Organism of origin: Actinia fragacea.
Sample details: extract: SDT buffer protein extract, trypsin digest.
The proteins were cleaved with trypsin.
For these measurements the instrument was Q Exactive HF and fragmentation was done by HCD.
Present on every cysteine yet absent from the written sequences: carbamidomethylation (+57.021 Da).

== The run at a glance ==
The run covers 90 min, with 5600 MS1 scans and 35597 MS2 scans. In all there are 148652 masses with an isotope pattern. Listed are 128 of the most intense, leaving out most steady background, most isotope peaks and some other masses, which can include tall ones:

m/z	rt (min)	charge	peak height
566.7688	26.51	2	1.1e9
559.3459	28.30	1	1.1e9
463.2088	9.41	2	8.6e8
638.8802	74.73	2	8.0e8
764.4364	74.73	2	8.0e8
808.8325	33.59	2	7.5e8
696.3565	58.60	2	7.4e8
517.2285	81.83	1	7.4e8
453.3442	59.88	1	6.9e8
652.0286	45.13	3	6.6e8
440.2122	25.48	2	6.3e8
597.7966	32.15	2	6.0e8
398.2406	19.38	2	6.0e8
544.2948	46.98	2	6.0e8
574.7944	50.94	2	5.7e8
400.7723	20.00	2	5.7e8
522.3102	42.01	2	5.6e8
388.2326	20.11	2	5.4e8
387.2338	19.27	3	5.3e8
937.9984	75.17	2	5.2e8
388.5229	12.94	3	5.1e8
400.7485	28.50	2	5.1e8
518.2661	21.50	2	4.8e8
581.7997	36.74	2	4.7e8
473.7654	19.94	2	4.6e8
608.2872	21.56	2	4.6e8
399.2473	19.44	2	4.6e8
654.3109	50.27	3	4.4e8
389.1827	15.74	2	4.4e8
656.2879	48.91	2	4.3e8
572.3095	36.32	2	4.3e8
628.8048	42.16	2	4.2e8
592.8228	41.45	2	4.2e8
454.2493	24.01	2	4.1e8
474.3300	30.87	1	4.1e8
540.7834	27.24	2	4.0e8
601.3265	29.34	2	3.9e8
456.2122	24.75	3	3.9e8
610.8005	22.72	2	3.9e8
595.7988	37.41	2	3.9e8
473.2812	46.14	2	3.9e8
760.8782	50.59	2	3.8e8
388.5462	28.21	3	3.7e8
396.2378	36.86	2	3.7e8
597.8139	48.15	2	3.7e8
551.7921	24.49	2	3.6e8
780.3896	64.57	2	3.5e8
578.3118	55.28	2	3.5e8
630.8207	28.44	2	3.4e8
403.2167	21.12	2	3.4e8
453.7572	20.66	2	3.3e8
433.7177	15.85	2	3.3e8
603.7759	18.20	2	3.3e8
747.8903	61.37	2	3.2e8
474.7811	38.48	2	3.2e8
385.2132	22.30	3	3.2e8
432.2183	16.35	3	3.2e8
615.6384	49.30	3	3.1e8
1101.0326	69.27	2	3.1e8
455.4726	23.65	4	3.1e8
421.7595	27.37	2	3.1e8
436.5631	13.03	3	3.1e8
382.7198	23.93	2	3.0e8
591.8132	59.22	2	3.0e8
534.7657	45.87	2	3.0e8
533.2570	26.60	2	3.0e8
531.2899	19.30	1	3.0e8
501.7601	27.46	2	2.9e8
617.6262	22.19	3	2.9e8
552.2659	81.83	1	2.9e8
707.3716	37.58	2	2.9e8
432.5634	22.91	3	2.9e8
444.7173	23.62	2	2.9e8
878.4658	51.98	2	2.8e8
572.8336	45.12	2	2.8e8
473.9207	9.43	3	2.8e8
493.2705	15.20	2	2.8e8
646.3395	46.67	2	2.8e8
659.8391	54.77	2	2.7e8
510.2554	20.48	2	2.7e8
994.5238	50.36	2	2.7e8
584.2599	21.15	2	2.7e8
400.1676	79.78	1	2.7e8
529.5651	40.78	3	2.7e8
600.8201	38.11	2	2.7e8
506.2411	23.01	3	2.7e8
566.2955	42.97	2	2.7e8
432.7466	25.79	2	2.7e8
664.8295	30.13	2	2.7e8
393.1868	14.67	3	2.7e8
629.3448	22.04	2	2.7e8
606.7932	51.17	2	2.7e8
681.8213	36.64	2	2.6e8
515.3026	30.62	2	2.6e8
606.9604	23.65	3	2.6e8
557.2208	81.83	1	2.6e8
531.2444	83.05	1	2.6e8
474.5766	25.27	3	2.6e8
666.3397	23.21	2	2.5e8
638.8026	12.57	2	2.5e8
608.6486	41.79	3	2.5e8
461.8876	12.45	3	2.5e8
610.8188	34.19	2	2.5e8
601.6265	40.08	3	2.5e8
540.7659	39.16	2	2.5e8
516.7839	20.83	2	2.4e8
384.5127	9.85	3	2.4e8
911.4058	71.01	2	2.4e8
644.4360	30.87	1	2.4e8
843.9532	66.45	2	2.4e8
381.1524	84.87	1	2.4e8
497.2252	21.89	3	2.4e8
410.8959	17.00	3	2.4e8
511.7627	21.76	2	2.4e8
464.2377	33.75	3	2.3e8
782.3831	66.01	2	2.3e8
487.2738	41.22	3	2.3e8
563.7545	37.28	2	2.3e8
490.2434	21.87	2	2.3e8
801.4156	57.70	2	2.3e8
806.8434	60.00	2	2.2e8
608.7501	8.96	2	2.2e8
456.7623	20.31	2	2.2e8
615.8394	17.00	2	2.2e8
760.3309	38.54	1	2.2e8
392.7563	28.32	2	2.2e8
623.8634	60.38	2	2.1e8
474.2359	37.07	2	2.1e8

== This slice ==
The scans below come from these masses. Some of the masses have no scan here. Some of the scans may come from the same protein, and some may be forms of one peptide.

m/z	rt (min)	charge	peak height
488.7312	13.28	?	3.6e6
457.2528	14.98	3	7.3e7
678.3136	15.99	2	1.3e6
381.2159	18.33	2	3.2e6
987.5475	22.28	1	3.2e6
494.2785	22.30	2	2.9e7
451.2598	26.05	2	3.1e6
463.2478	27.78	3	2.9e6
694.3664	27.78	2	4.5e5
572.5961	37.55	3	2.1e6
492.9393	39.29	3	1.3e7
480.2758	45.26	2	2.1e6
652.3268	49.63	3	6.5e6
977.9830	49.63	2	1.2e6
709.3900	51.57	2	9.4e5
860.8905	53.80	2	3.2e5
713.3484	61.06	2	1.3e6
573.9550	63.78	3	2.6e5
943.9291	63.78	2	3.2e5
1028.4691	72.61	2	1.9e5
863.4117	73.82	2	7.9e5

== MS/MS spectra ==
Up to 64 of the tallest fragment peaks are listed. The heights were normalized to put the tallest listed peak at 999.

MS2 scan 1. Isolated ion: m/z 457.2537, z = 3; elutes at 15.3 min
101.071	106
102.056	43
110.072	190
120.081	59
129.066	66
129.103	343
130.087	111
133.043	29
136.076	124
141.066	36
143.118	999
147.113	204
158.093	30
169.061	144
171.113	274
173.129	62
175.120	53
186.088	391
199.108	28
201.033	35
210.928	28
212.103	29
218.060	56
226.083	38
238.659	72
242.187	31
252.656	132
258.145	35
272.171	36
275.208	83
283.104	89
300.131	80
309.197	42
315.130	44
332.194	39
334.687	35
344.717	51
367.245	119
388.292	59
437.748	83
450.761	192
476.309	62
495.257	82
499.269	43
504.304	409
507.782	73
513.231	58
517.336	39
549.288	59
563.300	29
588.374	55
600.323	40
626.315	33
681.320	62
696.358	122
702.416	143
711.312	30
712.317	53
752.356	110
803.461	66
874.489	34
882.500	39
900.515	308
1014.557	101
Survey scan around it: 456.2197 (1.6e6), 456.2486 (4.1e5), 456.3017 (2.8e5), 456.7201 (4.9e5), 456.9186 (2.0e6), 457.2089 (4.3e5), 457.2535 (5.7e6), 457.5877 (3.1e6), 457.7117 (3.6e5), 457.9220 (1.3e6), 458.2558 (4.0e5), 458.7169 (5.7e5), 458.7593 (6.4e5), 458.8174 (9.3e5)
Annotation:
147.113  y1 +K
275.208  y2 +K
388.292  y3 +I
517.336  y4 +E
588.374  y5 +A
702.416  y6 +N
803.461  y7 +T
900.515  y8 +P
450.761  y8++
1014.557  y9 +N
507.782  y9++
600.323  y11++ +GQ
171.113  b2 +GL
129.103  y1-H2O
130.087  y1-NH3
882.500  y8-H2O
499.269  y9-NH3++
563.300  y10-NH3++
143.118  a2
158.093  int. GQ-CO
186.088  int. GQ
199.108  int. PT
212.103  int. NP
242.187  int. IK
300.131  int. GQN
315.130  int. NAE
513.231  int. PTNAE
626.315  int. PTNAEI
101.071  immonium Q
102.056  immonium E
What it could be:
1. GLGQNPTNAEIKK, secure, 99%
Protein: Myosin-2 essential light chain-like (LOC116306084, A0A6P8IXX1, Actinia tenebrosa)

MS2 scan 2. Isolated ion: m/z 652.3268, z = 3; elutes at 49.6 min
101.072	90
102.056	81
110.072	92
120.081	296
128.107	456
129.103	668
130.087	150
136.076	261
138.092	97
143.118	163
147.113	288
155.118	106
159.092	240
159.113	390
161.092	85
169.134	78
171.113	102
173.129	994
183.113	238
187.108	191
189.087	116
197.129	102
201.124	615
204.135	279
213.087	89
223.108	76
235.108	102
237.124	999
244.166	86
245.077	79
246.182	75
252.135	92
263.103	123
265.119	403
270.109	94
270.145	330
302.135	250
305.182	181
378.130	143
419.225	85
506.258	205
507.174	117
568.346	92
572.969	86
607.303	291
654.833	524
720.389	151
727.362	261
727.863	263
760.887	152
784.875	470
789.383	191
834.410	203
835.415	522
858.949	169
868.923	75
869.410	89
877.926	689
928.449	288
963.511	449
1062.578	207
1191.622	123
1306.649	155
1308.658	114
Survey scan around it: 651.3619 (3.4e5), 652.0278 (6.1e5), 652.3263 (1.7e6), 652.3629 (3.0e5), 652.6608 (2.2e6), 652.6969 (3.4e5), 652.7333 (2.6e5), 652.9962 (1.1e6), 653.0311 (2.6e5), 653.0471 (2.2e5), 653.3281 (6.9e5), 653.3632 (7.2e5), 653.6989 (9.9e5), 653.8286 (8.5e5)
Annotation:
147.113  y1 +K
246.182  y2 +V
1308.658  y11
654.833  y11++
789.383  y14++ +GPD
265.119  b2 +TY
129.103  y1-H2O
130.087  y1-NH3
237.124  a2
270.109  int. GPD
102.056  immonium E
110.072  immonium H
136.076  immonium Y
159.092  immonium W
What it could be:
1. TYIGPDPPHTLSDEWVK, probable, 90%
Protein: Cytochrome c oxidase subunit 4 isoform 1, mitochondrial-like (LOC116297861, A0A6P8I3G1, Actinia tenebrosa)

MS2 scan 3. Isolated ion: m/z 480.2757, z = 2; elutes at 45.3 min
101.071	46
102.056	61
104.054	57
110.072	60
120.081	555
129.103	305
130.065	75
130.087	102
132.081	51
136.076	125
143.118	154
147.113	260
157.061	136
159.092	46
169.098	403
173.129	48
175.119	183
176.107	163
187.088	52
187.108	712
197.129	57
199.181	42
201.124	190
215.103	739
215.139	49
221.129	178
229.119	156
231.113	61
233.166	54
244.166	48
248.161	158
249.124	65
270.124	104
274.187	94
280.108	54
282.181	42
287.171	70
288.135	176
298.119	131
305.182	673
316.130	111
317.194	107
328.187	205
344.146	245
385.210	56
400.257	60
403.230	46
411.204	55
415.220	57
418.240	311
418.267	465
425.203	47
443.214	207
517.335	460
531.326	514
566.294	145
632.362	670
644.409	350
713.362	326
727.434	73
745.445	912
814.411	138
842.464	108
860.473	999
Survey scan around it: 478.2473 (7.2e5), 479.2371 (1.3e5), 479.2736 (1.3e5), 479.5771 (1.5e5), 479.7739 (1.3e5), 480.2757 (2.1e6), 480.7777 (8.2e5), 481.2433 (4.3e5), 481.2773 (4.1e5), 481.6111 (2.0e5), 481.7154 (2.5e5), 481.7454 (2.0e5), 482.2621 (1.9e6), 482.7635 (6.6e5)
Annotation:
147.113  y1 +K
248.161  y2 +T
305.182  y3 +G
418.267  y4 +L
517.335  y5 +V
632.362  y6 +D
745.445  y7 +L
860.473  y8 +D
215.103  b2 +VD
328.187  b3 +L
443.214  b4 +D
129.103  y1-H2O
130.087  y1-NH3
287.171  y3-H2O
400.257  y4-H2O
201.124  y4-NH3++
727.434  y7-H2O
842.464  y8-H2O
425.203  b4-H2O
187.108  a2
415.220  a4
229.119  int. DL
344.146  int. DLD
385.210  int. DVLG
What it could be:
1. VDLDVLGTK, secure, 99%
Protein: Amine oxidase (LOC116308554, A0A6P8JAX2, Actinia tenebrosa)

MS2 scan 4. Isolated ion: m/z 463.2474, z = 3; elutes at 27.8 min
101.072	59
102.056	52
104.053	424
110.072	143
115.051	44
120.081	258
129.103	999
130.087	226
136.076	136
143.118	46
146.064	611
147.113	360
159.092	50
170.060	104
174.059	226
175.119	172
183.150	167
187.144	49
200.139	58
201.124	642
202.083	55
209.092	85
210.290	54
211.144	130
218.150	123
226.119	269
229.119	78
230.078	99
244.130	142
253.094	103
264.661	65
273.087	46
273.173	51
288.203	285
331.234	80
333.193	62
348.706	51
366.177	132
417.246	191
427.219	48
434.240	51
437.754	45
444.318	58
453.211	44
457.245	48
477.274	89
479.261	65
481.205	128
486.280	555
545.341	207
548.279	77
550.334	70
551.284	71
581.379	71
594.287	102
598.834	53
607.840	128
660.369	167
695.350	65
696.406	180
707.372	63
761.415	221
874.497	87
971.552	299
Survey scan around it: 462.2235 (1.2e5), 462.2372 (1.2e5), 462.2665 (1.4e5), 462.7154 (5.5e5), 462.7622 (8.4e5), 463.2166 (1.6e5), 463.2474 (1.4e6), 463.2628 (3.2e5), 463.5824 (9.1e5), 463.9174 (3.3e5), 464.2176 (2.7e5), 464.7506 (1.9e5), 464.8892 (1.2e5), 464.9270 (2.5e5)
Annotation:
175.119  y1 +R
288.203  y2 +I
417.246  y3 +E
545.341  y4 +K
273.173  y4++
660.369  y5 +D
761.415  y6 +T
874.497  y7 +L
437.754  y7++
971.552  y8 +P
486.280  y8++
607.840  y10++ +DK
174.059  b1 +(ac)-M
209.092  b3++ +DK
264.661  y4-NH3++
477.274  y8-H2O++
598.834  y10-H2O++
146.064  a1
457.245  p-H2O+++
183.150  int. PL-CO
211.144  int. PL
244.130  int. DK
427.219  int. PLTD
102.056  immonium E
104.053  immonium M
What it could be:
1. (ac)-MDKPLTDKEIR, secure, 99%
Protein: Myosin-2 essential light chain-like (LOC116306084, A0A6P8IXX1, Actinia tenebrosa)
Probable co-eluting peptide: DIDHILAK [z=2] - y1 147.113, y2 218.150, b2 229.119, y3 331.234, y4 444.318, b4 481.205, y5 581.379, b5 594.287, y6 696.406, b6 707.372

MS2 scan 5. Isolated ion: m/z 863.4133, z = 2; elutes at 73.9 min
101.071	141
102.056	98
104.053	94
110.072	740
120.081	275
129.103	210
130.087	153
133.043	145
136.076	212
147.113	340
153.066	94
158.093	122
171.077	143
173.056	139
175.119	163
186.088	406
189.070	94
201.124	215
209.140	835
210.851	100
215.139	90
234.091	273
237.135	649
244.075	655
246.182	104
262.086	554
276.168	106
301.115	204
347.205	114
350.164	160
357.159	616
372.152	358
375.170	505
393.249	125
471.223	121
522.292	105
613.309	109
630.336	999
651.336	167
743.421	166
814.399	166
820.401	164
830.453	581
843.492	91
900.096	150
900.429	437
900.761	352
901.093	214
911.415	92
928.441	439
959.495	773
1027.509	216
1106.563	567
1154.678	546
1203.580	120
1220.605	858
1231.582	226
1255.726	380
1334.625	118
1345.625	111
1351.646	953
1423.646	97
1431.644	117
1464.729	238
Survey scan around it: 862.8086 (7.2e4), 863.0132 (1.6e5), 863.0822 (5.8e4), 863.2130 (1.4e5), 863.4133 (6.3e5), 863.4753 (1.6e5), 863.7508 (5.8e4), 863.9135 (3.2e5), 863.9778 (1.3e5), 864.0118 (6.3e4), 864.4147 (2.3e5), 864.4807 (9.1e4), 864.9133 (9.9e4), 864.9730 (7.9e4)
Annotation:
175.119  y1 +R
276.168  y2 +T
347.205  y3 +A
630.336  y5 +PW
743.421  y6 +L
830.453  y7 +S
959.495  y8 +E
1106.563  y9 +F
1220.605  y10 +N
1351.646  y11 +M
1464.729  y12 +I
262.086  b2 +CT
375.170  b3 +I
158.093  y1-NH3
613.309  y5-NH3
1203.580  y10-NH3
1334.625  y11-NH3
244.075  b2-H2O
357.159  b3-H2O
133.043  a1
234.091  a2
201.124  int. SL
215.139  int. TI
102.056  immonium E
104.053  immonium M
120.081  immonium F
What it could be:
1. CTIMNFESLPWATR, secure, 99%
Protein: Tauropine dehydrogenase-like isoform X2 (LOC116298751, A0A6P8ID20, Actinia tenebrosa)
Probable co-eluting peptide: NADAVTPTILNQLLDK [z=2] - y1 147.113, b2 186.088, b3 301.115, b4 372.152, b5 471.223, y7 843.492, y10 1154.678, y11 1255.726

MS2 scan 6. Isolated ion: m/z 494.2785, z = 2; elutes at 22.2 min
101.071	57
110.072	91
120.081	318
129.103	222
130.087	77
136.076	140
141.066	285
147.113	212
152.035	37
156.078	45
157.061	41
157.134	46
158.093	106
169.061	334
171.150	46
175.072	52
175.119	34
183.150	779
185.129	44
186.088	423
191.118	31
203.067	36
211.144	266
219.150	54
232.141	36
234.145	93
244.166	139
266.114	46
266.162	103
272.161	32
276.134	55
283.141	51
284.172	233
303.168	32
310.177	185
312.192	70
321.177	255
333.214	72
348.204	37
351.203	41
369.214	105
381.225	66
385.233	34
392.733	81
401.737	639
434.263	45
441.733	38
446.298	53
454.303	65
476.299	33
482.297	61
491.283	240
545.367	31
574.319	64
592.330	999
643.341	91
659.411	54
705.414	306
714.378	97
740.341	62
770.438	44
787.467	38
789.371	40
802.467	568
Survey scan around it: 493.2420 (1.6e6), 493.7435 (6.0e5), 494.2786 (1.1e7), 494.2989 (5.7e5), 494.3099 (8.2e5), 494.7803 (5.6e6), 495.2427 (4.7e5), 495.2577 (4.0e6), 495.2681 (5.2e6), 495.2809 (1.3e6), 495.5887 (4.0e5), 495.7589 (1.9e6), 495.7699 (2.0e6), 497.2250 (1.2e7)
Annotation:
147.113  y1 +K
234.145  y2 +S
321.177  y3 +S
434.263  y4 +I
491.283  y5 +G
592.330  y6 +T
705.414  y7 +I
802.467  y8 +P
401.737  y8++
186.088  b2 +AN
283.141  b3 +P
129.103  y1-H2O
130.087  y1-NH3
303.168  y3-H2O
574.319  y6-H2O
392.733  y8-H2O++
169.061  b2-NH3
266.114  b3-NH3
158.093  a2
157.061  int. SS-H2O
175.072  int. SS
183.150  int. PI-CO
211.144  int. PI
272.161  int. ITG
312.192  int. PIT
369.214  int. PITG
482.297  int. PITGI
What it could be:
1. ANPITGISSK, secure, 99%
Protein: Cytochrome c oxidase subunit 4 isoform 1, mitochondrial-like (LOC116297861, A0A6P8I3G1, Actinia tenebrosa)

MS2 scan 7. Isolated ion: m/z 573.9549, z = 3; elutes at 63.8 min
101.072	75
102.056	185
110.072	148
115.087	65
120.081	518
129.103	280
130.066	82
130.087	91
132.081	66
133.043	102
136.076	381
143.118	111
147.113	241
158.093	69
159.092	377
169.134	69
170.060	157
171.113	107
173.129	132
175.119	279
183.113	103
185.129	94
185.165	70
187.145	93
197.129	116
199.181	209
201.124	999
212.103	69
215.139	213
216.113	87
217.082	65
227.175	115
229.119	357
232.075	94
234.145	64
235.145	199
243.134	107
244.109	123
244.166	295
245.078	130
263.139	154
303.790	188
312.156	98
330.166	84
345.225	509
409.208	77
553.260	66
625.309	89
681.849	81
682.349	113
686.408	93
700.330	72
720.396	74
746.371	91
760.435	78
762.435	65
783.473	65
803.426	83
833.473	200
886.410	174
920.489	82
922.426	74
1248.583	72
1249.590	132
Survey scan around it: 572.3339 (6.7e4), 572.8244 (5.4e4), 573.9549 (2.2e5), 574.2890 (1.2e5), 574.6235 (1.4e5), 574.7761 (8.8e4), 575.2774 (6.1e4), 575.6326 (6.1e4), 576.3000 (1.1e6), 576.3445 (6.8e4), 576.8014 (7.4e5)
Annotation:
147.113  y1 +K
244.166  y2 +P
625.309  y10++
681.849  y11++ +I
746.371  y12++ +E
229.119  b2 +DL
129.103  y1-H2O
130.087  y1-NH3
201.124  a2
330.166  a3
102.056  immonium E
120.081  immonium F
682.349  y11++ 13C
What it could be:
1. DLEIDEEISRFEPK, probable, 90%
Protein: Uncharacterized protein LOC116290544 (LOC116290544, A0A6P8HLH3, Actinia tenebrosa)

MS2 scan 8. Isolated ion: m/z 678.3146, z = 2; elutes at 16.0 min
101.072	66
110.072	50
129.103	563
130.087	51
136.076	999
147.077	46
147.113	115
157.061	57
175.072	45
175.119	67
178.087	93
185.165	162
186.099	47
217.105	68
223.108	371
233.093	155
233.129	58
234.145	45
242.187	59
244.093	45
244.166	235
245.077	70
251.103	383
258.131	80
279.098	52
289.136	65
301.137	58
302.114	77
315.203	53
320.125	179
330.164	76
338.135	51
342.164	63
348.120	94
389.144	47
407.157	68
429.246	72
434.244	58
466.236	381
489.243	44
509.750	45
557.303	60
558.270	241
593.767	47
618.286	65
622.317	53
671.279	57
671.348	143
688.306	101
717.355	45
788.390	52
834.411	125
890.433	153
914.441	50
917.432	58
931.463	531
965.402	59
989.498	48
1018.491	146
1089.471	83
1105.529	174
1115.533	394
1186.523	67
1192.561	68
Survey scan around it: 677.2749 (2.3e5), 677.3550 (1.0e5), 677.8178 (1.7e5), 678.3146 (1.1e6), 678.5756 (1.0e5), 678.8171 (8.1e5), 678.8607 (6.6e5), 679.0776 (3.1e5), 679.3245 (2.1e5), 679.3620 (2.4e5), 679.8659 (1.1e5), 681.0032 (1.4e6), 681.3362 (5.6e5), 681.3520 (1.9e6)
Annotation:
147.113  y1 +K
244.166  y2 +P
315.203  y3 +A
429.246  y4 +N
557.303  y5 +Q
671.348  y6 +N
834.411  y7 +Y
931.463  y8 +P
466.236  y8++
1018.491  y9 +S
509.750  y9++
1105.529  y10 +S
1192.561  y11 +S
251.103  b2 +YS
338.135  b3 +S
129.103  y1-H2O
130.087  y1-NH3
914.441  y8-NH3
233.093  b2-H2O
320.125  b3-H2O
407.157  b4-H2O
223.108  a2
147.077  int. SS-CO
157.061  int. SS-H2O
175.072  int. SS
688.306  int. PYNQNA
101.072  immonium Q
136.076  immonium Y
What it could be:
1. YSSSPYNQNAPK, secure, 99%
Protein: Amine oxidase (LOC116308554, A0A6P8JAX2, Actinia tenebrosa)

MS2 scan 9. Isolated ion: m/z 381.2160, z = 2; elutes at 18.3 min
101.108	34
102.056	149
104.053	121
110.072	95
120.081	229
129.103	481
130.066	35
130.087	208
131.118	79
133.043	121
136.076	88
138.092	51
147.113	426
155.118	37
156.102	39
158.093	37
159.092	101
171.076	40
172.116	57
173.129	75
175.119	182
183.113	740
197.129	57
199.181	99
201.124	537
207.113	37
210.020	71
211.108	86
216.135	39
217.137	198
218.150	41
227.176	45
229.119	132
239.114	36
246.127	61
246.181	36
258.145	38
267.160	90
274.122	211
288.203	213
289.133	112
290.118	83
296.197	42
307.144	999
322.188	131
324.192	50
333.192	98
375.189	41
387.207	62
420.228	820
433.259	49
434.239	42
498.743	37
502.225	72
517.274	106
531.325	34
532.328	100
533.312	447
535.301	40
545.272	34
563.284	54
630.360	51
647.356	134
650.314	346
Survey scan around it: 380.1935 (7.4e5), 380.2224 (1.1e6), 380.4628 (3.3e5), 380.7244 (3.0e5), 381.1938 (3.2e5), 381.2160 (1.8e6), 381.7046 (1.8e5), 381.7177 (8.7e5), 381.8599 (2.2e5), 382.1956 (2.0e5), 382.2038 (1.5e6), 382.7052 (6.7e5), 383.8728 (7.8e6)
Annotation: nothing assigned
What it could be: not identified

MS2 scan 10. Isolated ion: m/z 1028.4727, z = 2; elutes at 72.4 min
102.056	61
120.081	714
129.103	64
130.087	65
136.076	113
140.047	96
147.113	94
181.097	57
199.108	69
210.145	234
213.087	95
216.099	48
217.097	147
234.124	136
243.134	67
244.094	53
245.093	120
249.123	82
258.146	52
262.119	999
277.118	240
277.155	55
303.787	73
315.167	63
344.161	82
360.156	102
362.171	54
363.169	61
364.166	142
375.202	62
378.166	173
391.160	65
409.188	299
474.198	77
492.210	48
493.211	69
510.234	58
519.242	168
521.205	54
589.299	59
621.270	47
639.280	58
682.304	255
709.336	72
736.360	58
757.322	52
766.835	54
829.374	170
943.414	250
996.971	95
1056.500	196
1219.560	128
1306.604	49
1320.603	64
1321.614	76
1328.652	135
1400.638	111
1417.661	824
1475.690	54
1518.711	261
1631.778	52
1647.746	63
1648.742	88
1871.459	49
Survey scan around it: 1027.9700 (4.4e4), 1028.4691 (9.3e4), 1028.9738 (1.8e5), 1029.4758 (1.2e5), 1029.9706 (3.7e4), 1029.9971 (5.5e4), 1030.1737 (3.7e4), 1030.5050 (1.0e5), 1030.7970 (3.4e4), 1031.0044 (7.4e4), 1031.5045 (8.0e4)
Annotation:
147.113  y1 +K
519.242  y4 +NEE
682.304  y5 +Y
829.374  y6 +F
943.414  y7 +N
1056.500  y8 +L
1219.560  y9 +Y
1320.603  y10 +T
1417.661  y11 +P
709.336  y11++
1518.711  y12 +T
1647.746  y13 +E
262.119  b2 +FN
409.188  b3 +F
639.280  b5 +ET
129.103  y1-H2O
130.087  y1-NH3
258.146  y2-H2O
1400.638  y11-NH3
245.093  b2-NH3
521.205  b4-NH3
621.270  b5-H2O
234.124  a2
181.097  int. TP-H2O
199.108  int. TP
216.099  int. NE-CO
244.094  int. NE
249.123  int. FE-CO
277.118  int. FE
277.155  int. YL
344.161  int. PTY-H2O
360.156  int. FET-H2O
362.171  int. PTY
375.202  int. LNF
378.166  int. FET
391.160  int. NFE
492.210  int. NFET
589.299  int. PTYLN
102.056  immonium E
120.081  immonium F
136.076  immonium Y
1321.614  y10 13C
1648.742  y13 13C
What it could be:
1. FNFETPTYLNFYNEEK, secure, 99%
Protein: Amine oxidase (LOC116308554, A0A6P8JAX2, Actinia tenebrosa)

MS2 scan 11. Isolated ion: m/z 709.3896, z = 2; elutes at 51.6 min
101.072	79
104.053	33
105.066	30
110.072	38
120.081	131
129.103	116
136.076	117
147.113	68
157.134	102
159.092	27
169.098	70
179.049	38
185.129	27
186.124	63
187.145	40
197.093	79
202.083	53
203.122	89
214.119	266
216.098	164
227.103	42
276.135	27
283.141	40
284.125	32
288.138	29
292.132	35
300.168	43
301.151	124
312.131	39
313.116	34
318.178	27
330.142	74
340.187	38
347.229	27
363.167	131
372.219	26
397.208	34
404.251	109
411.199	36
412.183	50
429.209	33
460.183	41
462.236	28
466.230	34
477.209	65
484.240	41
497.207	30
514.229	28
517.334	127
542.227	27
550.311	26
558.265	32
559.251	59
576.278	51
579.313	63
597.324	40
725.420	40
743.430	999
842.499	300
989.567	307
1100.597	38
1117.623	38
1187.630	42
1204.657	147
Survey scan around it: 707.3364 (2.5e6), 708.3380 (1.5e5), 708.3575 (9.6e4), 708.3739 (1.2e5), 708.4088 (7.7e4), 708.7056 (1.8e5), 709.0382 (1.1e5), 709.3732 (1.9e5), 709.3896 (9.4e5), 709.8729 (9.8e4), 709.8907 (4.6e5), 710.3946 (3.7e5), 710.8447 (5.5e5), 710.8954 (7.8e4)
Annotation:
147.113  y1 +K
347.229  y3 +SI
404.251  y4 +G
517.334  y5 +L
743.430  y7 +PE
372.219  y7++
842.499  y8 +V
989.567  y9 +F
1117.623  y10 +Q
1204.657  y11 +S
214.119  b2 +VN
301.151  b3 +S
429.209  b4 +Q
576.278  b5 +F
129.103  y1-H2O
725.420  y7-H2O
1100.597  y10-NH3
550.311  y10-H2O++
1187.630  y11-NH3
197.093  b2-NH3
283.141  b3-H2O
284.125  b3-NH3
411.199  b4-H2O
412.183  b4-NH3
558.265  b5-H2O
559.251  b5-NH3
186.124  a2
202.083  int. NS
216.098  int. SQ
227.103  int. PE
276.135  int. QF
312.131  int. NSQ-H2O
330.142  int. NSQ
340.187  int. PEL
363.167  int. SQF
397.208  int. PELG
462.236  int. SQFV
477.209  int. NSQF
484.240  int. PELGS
597.324  int. PELGSI
101.072  immonium Q
120.081  immonium F
What it could be:
1. VNSQFVPELGSIK, secure, 99%
Protein: SEC14-like protein 2 (LOC116288151, A0A6P8H2X2, Actinia tenebrosa)

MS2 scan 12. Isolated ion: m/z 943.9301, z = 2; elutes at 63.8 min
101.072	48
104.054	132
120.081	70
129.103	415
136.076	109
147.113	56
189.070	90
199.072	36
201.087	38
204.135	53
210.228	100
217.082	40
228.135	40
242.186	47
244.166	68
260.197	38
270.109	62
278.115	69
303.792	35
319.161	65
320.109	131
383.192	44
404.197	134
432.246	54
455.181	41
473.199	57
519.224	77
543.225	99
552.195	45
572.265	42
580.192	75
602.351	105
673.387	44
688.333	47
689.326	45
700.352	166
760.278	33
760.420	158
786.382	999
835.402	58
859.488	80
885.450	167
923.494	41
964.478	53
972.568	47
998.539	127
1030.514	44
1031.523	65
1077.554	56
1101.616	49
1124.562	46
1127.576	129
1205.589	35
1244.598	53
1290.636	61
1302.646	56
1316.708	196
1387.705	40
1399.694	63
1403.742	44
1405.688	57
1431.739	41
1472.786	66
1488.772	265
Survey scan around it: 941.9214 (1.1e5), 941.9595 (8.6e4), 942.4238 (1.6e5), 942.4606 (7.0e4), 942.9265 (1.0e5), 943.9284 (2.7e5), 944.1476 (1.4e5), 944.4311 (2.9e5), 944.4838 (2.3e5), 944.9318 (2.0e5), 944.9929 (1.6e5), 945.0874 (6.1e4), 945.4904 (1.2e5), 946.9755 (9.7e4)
Annotation:
147.113  y1 +K
244.166  y2 +P
404.197  y3 +C
519.224  y4 +D
689.326  y6 +GI
786.382  y7 +P
885.450  y8 +V
998.539  y9 +L
1127.576  y10 +E
1290.636  y11 +Y
189.070  b2 +MG
320.109  b3 +M
760.278  b6 +YNY
129.103  y1-H2O
580.192  b5-NH3
278.115  int. YN
383.192  int. PGID
543.225  int. PGIDC
104.054  immonium M
136.076  immonium Y
What it could be:
1. MGMYNYELVPGIDCPK, secure, 99%
Protein: Amine oxidase (LOC116308554, A0A6P8JAX2, Actinia tenebrosa)
Probable co-eluting peptide: DTAQGVSQELVSAGLIDGK [z=2] - y2 204.135, b2 217.082, y3 319.161, y4 432.246, b5 473.199, b6 572.265, y6 602.351, y7 673.387, y8 760.420, y9 859.488, y10 972.568, y11 1101.616, y13 1316.708, y15 1472.786

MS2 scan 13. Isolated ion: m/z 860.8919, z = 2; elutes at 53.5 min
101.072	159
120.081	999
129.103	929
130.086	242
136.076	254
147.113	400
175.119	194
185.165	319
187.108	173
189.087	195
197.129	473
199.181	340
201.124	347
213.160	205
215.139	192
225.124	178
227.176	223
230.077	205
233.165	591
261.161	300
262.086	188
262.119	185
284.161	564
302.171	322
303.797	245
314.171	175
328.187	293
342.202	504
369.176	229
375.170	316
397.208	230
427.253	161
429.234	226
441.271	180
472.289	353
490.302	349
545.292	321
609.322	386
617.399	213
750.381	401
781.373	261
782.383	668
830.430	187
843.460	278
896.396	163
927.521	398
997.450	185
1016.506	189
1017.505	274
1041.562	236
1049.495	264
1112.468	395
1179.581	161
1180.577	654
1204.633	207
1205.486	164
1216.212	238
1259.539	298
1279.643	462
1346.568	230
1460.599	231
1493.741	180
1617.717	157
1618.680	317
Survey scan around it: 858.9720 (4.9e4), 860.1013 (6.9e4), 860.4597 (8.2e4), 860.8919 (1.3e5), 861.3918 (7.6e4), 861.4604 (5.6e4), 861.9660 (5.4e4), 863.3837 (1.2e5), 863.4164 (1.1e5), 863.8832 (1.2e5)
Annotation:
147.113  y1 +K
609.322  y5
781.373  y7 +GN(deam)
896.396  y8 +D
997.450  y9 +T
1259.539  y11 +FD
1346.568  y12 +S
1460.599  y13 +N
261.161  b2 +IF
1112.468  b10
129.103  y1-H2O
130.086  y1-NH3
233.165  a2
230.077  int. GN(deam)G
120.081  immonium F
136.076  immonium Y
What it could be:
1. IFNSFDTDGN(deam)GYIEK, secure, 98%
Protein: Calbindin-32-like isoform X1 (LOC116306424, A0A6P8J2P9, Actinia tenebrosa)

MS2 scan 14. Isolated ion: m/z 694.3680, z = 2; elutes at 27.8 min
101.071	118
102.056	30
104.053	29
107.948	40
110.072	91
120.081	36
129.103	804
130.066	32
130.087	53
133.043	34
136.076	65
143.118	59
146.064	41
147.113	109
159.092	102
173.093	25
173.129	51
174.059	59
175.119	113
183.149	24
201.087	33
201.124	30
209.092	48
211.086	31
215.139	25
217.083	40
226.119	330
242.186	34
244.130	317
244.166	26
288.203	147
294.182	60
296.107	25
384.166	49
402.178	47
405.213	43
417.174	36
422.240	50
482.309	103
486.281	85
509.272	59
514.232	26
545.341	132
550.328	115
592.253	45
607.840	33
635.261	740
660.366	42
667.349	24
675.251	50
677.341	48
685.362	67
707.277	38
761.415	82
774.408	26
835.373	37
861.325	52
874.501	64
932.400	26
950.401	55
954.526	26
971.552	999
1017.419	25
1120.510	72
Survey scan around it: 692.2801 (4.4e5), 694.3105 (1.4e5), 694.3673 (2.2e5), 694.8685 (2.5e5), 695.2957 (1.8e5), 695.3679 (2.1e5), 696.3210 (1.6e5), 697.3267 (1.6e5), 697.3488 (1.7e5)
The same neutral mass as scan 4, at another charge and at about the same time. The peaks in common include that scan's y2, y4, y5, y6, y7, y8, y8++ and y10++.
Annotation:
175.119  y1 +R
288.203  y2 +I
545.341  y4 +KE
660.366  y5 +D
761.415  y6 +T
874.501  y7 +L
971.552  y8 +P
486.281  y8++
550.328  y9++ +K
607.840  y10++ +D
174.059  b1 +(ac)-M
514.232  b4 +DKP
954.526  y8-NH3
146.064  a1
685.362  p-H2O++
102.056  immonium E
104.053  immonium M
What it could be:
1. (ac)-MDKPLTDKEIR, secure, 99%
Protein: Myosin-2 essential light chain-like (LOC116306084, A0A6P8IXX1, Actinia tenebrosa)

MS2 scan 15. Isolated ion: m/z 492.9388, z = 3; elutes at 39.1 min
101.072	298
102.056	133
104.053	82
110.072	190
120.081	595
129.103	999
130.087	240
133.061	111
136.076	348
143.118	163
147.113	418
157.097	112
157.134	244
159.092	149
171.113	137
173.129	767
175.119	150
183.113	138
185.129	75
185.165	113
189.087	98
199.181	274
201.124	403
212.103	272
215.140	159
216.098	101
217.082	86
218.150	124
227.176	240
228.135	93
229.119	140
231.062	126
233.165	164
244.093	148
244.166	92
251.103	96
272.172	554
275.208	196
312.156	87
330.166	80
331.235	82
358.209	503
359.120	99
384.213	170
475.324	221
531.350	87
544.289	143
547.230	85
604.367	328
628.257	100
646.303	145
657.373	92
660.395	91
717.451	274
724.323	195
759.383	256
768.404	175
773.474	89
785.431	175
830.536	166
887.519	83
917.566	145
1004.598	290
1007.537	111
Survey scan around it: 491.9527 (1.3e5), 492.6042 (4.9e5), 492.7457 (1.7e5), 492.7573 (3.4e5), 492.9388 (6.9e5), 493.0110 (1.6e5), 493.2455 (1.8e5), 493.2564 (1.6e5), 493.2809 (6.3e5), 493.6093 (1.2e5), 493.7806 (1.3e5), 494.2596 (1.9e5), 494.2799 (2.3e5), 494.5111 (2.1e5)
Annotation: nothing assigned
What it could be: unknown

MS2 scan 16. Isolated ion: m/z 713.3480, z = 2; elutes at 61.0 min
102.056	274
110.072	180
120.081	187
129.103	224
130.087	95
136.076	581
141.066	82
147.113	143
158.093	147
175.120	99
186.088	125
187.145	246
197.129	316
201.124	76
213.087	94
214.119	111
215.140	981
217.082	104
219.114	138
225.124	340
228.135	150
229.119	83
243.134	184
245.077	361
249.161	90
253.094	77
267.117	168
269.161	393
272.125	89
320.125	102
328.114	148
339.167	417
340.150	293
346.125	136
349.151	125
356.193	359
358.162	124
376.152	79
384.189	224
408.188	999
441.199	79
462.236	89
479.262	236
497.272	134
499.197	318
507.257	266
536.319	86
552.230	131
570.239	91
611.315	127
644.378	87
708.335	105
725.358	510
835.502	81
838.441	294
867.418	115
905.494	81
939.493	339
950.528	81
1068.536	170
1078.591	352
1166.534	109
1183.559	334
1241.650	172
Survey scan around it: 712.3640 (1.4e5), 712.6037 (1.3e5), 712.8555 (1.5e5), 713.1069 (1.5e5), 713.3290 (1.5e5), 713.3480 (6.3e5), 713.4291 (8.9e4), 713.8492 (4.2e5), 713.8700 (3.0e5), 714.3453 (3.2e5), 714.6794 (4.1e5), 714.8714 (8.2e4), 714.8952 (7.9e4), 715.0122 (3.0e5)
Annotation:
269.161  y2 +HL
384.189  y3 +D
497.272  y4 +L
611.315  y5 +N
725.358  y6 +N
838.441  y7 +L
939.493  y8 +T
1068.536  y9 +E
1183.559  y10 +D
243.134  b2 +EL
358.162  b3 +D
479.262  y4-H2O
708.335  y6-NH3
1166.534  y10-NH3
225.124  b2-H2O
340.150  b3-H2O
570.239  b5-H2O
102.056  a1
215.140  a2
201.124  int. LD-CO
217.082  int. DE-CO
228.135  int. LN
229.119  int. LD
245.077  int. DE
253.094  int. DH
328.114  int. DET-H2O
346.125  int. DET
110.072  immonium H
What it could be:
1. ELDETLNNLDHL, secure, 99%
Protein: Uncharacterized protein LOC116290544 (LOC116290544, A0A6P8HLH3, Actinia tenebrosa)

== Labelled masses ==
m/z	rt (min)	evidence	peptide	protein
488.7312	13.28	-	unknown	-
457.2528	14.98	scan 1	GLGQNPTNAEIKK	Myosin-2 essential light chain-like (A0A6P8IXX1)
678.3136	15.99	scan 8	YSSSPYNQNAPK	Amine oxidase (A0A6P8JAX2)
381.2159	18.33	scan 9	unknown	-
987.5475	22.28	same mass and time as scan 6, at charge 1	ANPITGISSK	Cytochrome c oxidase subunit 4 isoform 1, mitochondrial-like (A0A6P8I3G1)
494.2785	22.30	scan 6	ANPITGISSK	Cytochrome c oxidase subunit 4 isoform 1, mitochondrial-like (A0A6P8I3G1)
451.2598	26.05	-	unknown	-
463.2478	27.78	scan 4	(ac)-MDKPLTDKEIR	Myosin-2 essential light chain-like (A0A6P8IXX1)
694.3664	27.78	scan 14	(ac)-MDKPLTDKEIR	Myosin-2 essential light chain-like (A0A6P8IXX1)
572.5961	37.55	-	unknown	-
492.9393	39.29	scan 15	unknown	-
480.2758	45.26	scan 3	VDLDVLGTK	Amine oxidase (A0A6P8JAX2)
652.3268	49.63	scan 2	TYIGPDPPHTLSDEWVK	Cytochrome c oxidase subunit 4 isoform 1, mitochondrial-like (A0A6P8I3G1)
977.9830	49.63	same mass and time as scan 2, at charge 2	TYIGPDPPHTLSDEWVK	Cytochrome c oxidase subunit 4 isoform 1, mitochondrial-like (A0A6P8I3G1)
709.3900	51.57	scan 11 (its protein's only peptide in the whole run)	VNSQFVPELGSIK	SEC14-like protein 2 (A0A6P8H2X2) (rests on one peptide)
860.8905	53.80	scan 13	IFNSFDTDGN(deam)GYIEK	Calbindin-32-like isoform X1 (A0A6P8J2P9)
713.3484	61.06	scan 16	ELDETLNNLDHL	Uncharacterized protein LOC116290544 (A0A6P8HLH3)
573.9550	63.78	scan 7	DLEIDEEISRFEPK	Uncharacterized protein LOC116290544 (A0A6P8HLH3)
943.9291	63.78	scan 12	MGMYNYELVPGIDCPK	Amine oxidase (A0A6P8JAX2)
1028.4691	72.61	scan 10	FNFETPTYLNFYNEEK	Amine oxidase (A0A6P8JAX2)
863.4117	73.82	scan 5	CTIMNFESLPWATR	Tauropine dehydrogenase-like isoform X2 (A0A6P8ID20)

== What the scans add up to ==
- Scans 1, 4 and 14: 2 peptides of Myosin-2 essential light chain-like (LOC116306084, A0A6P8IXX1, Actinia tenebrosa). These scans cover residues 1-11 and 39-51 of its 150 residues.
- Scans 2 and 6: 2 peptides of Cytochrome c oxidase subunit 4 isoform 1, mitochondrial-like (LOC116297861, A0A6P8I3G1, Actinia tenebrosa). These scans cover residues 102-118 and 129-138 of its 139 residues.
- Scans 3, 8, 10 and 12: 4 peptides of Amine oxidase (LOC116308554, A0A6P8JAX2, Actinia tenebrosa). These scans cover residues 45-60, 185-193, 235-250 and 300-311 of its 419 residues.
- Scans 7 and 16: 2 peptides of Uncharacterized protein LOC116290544 (LOC116290544, A0A6P8HLH3, Actinia tenebrosa). These scans cover residues 458-471 and 597-608 of its 608 residues.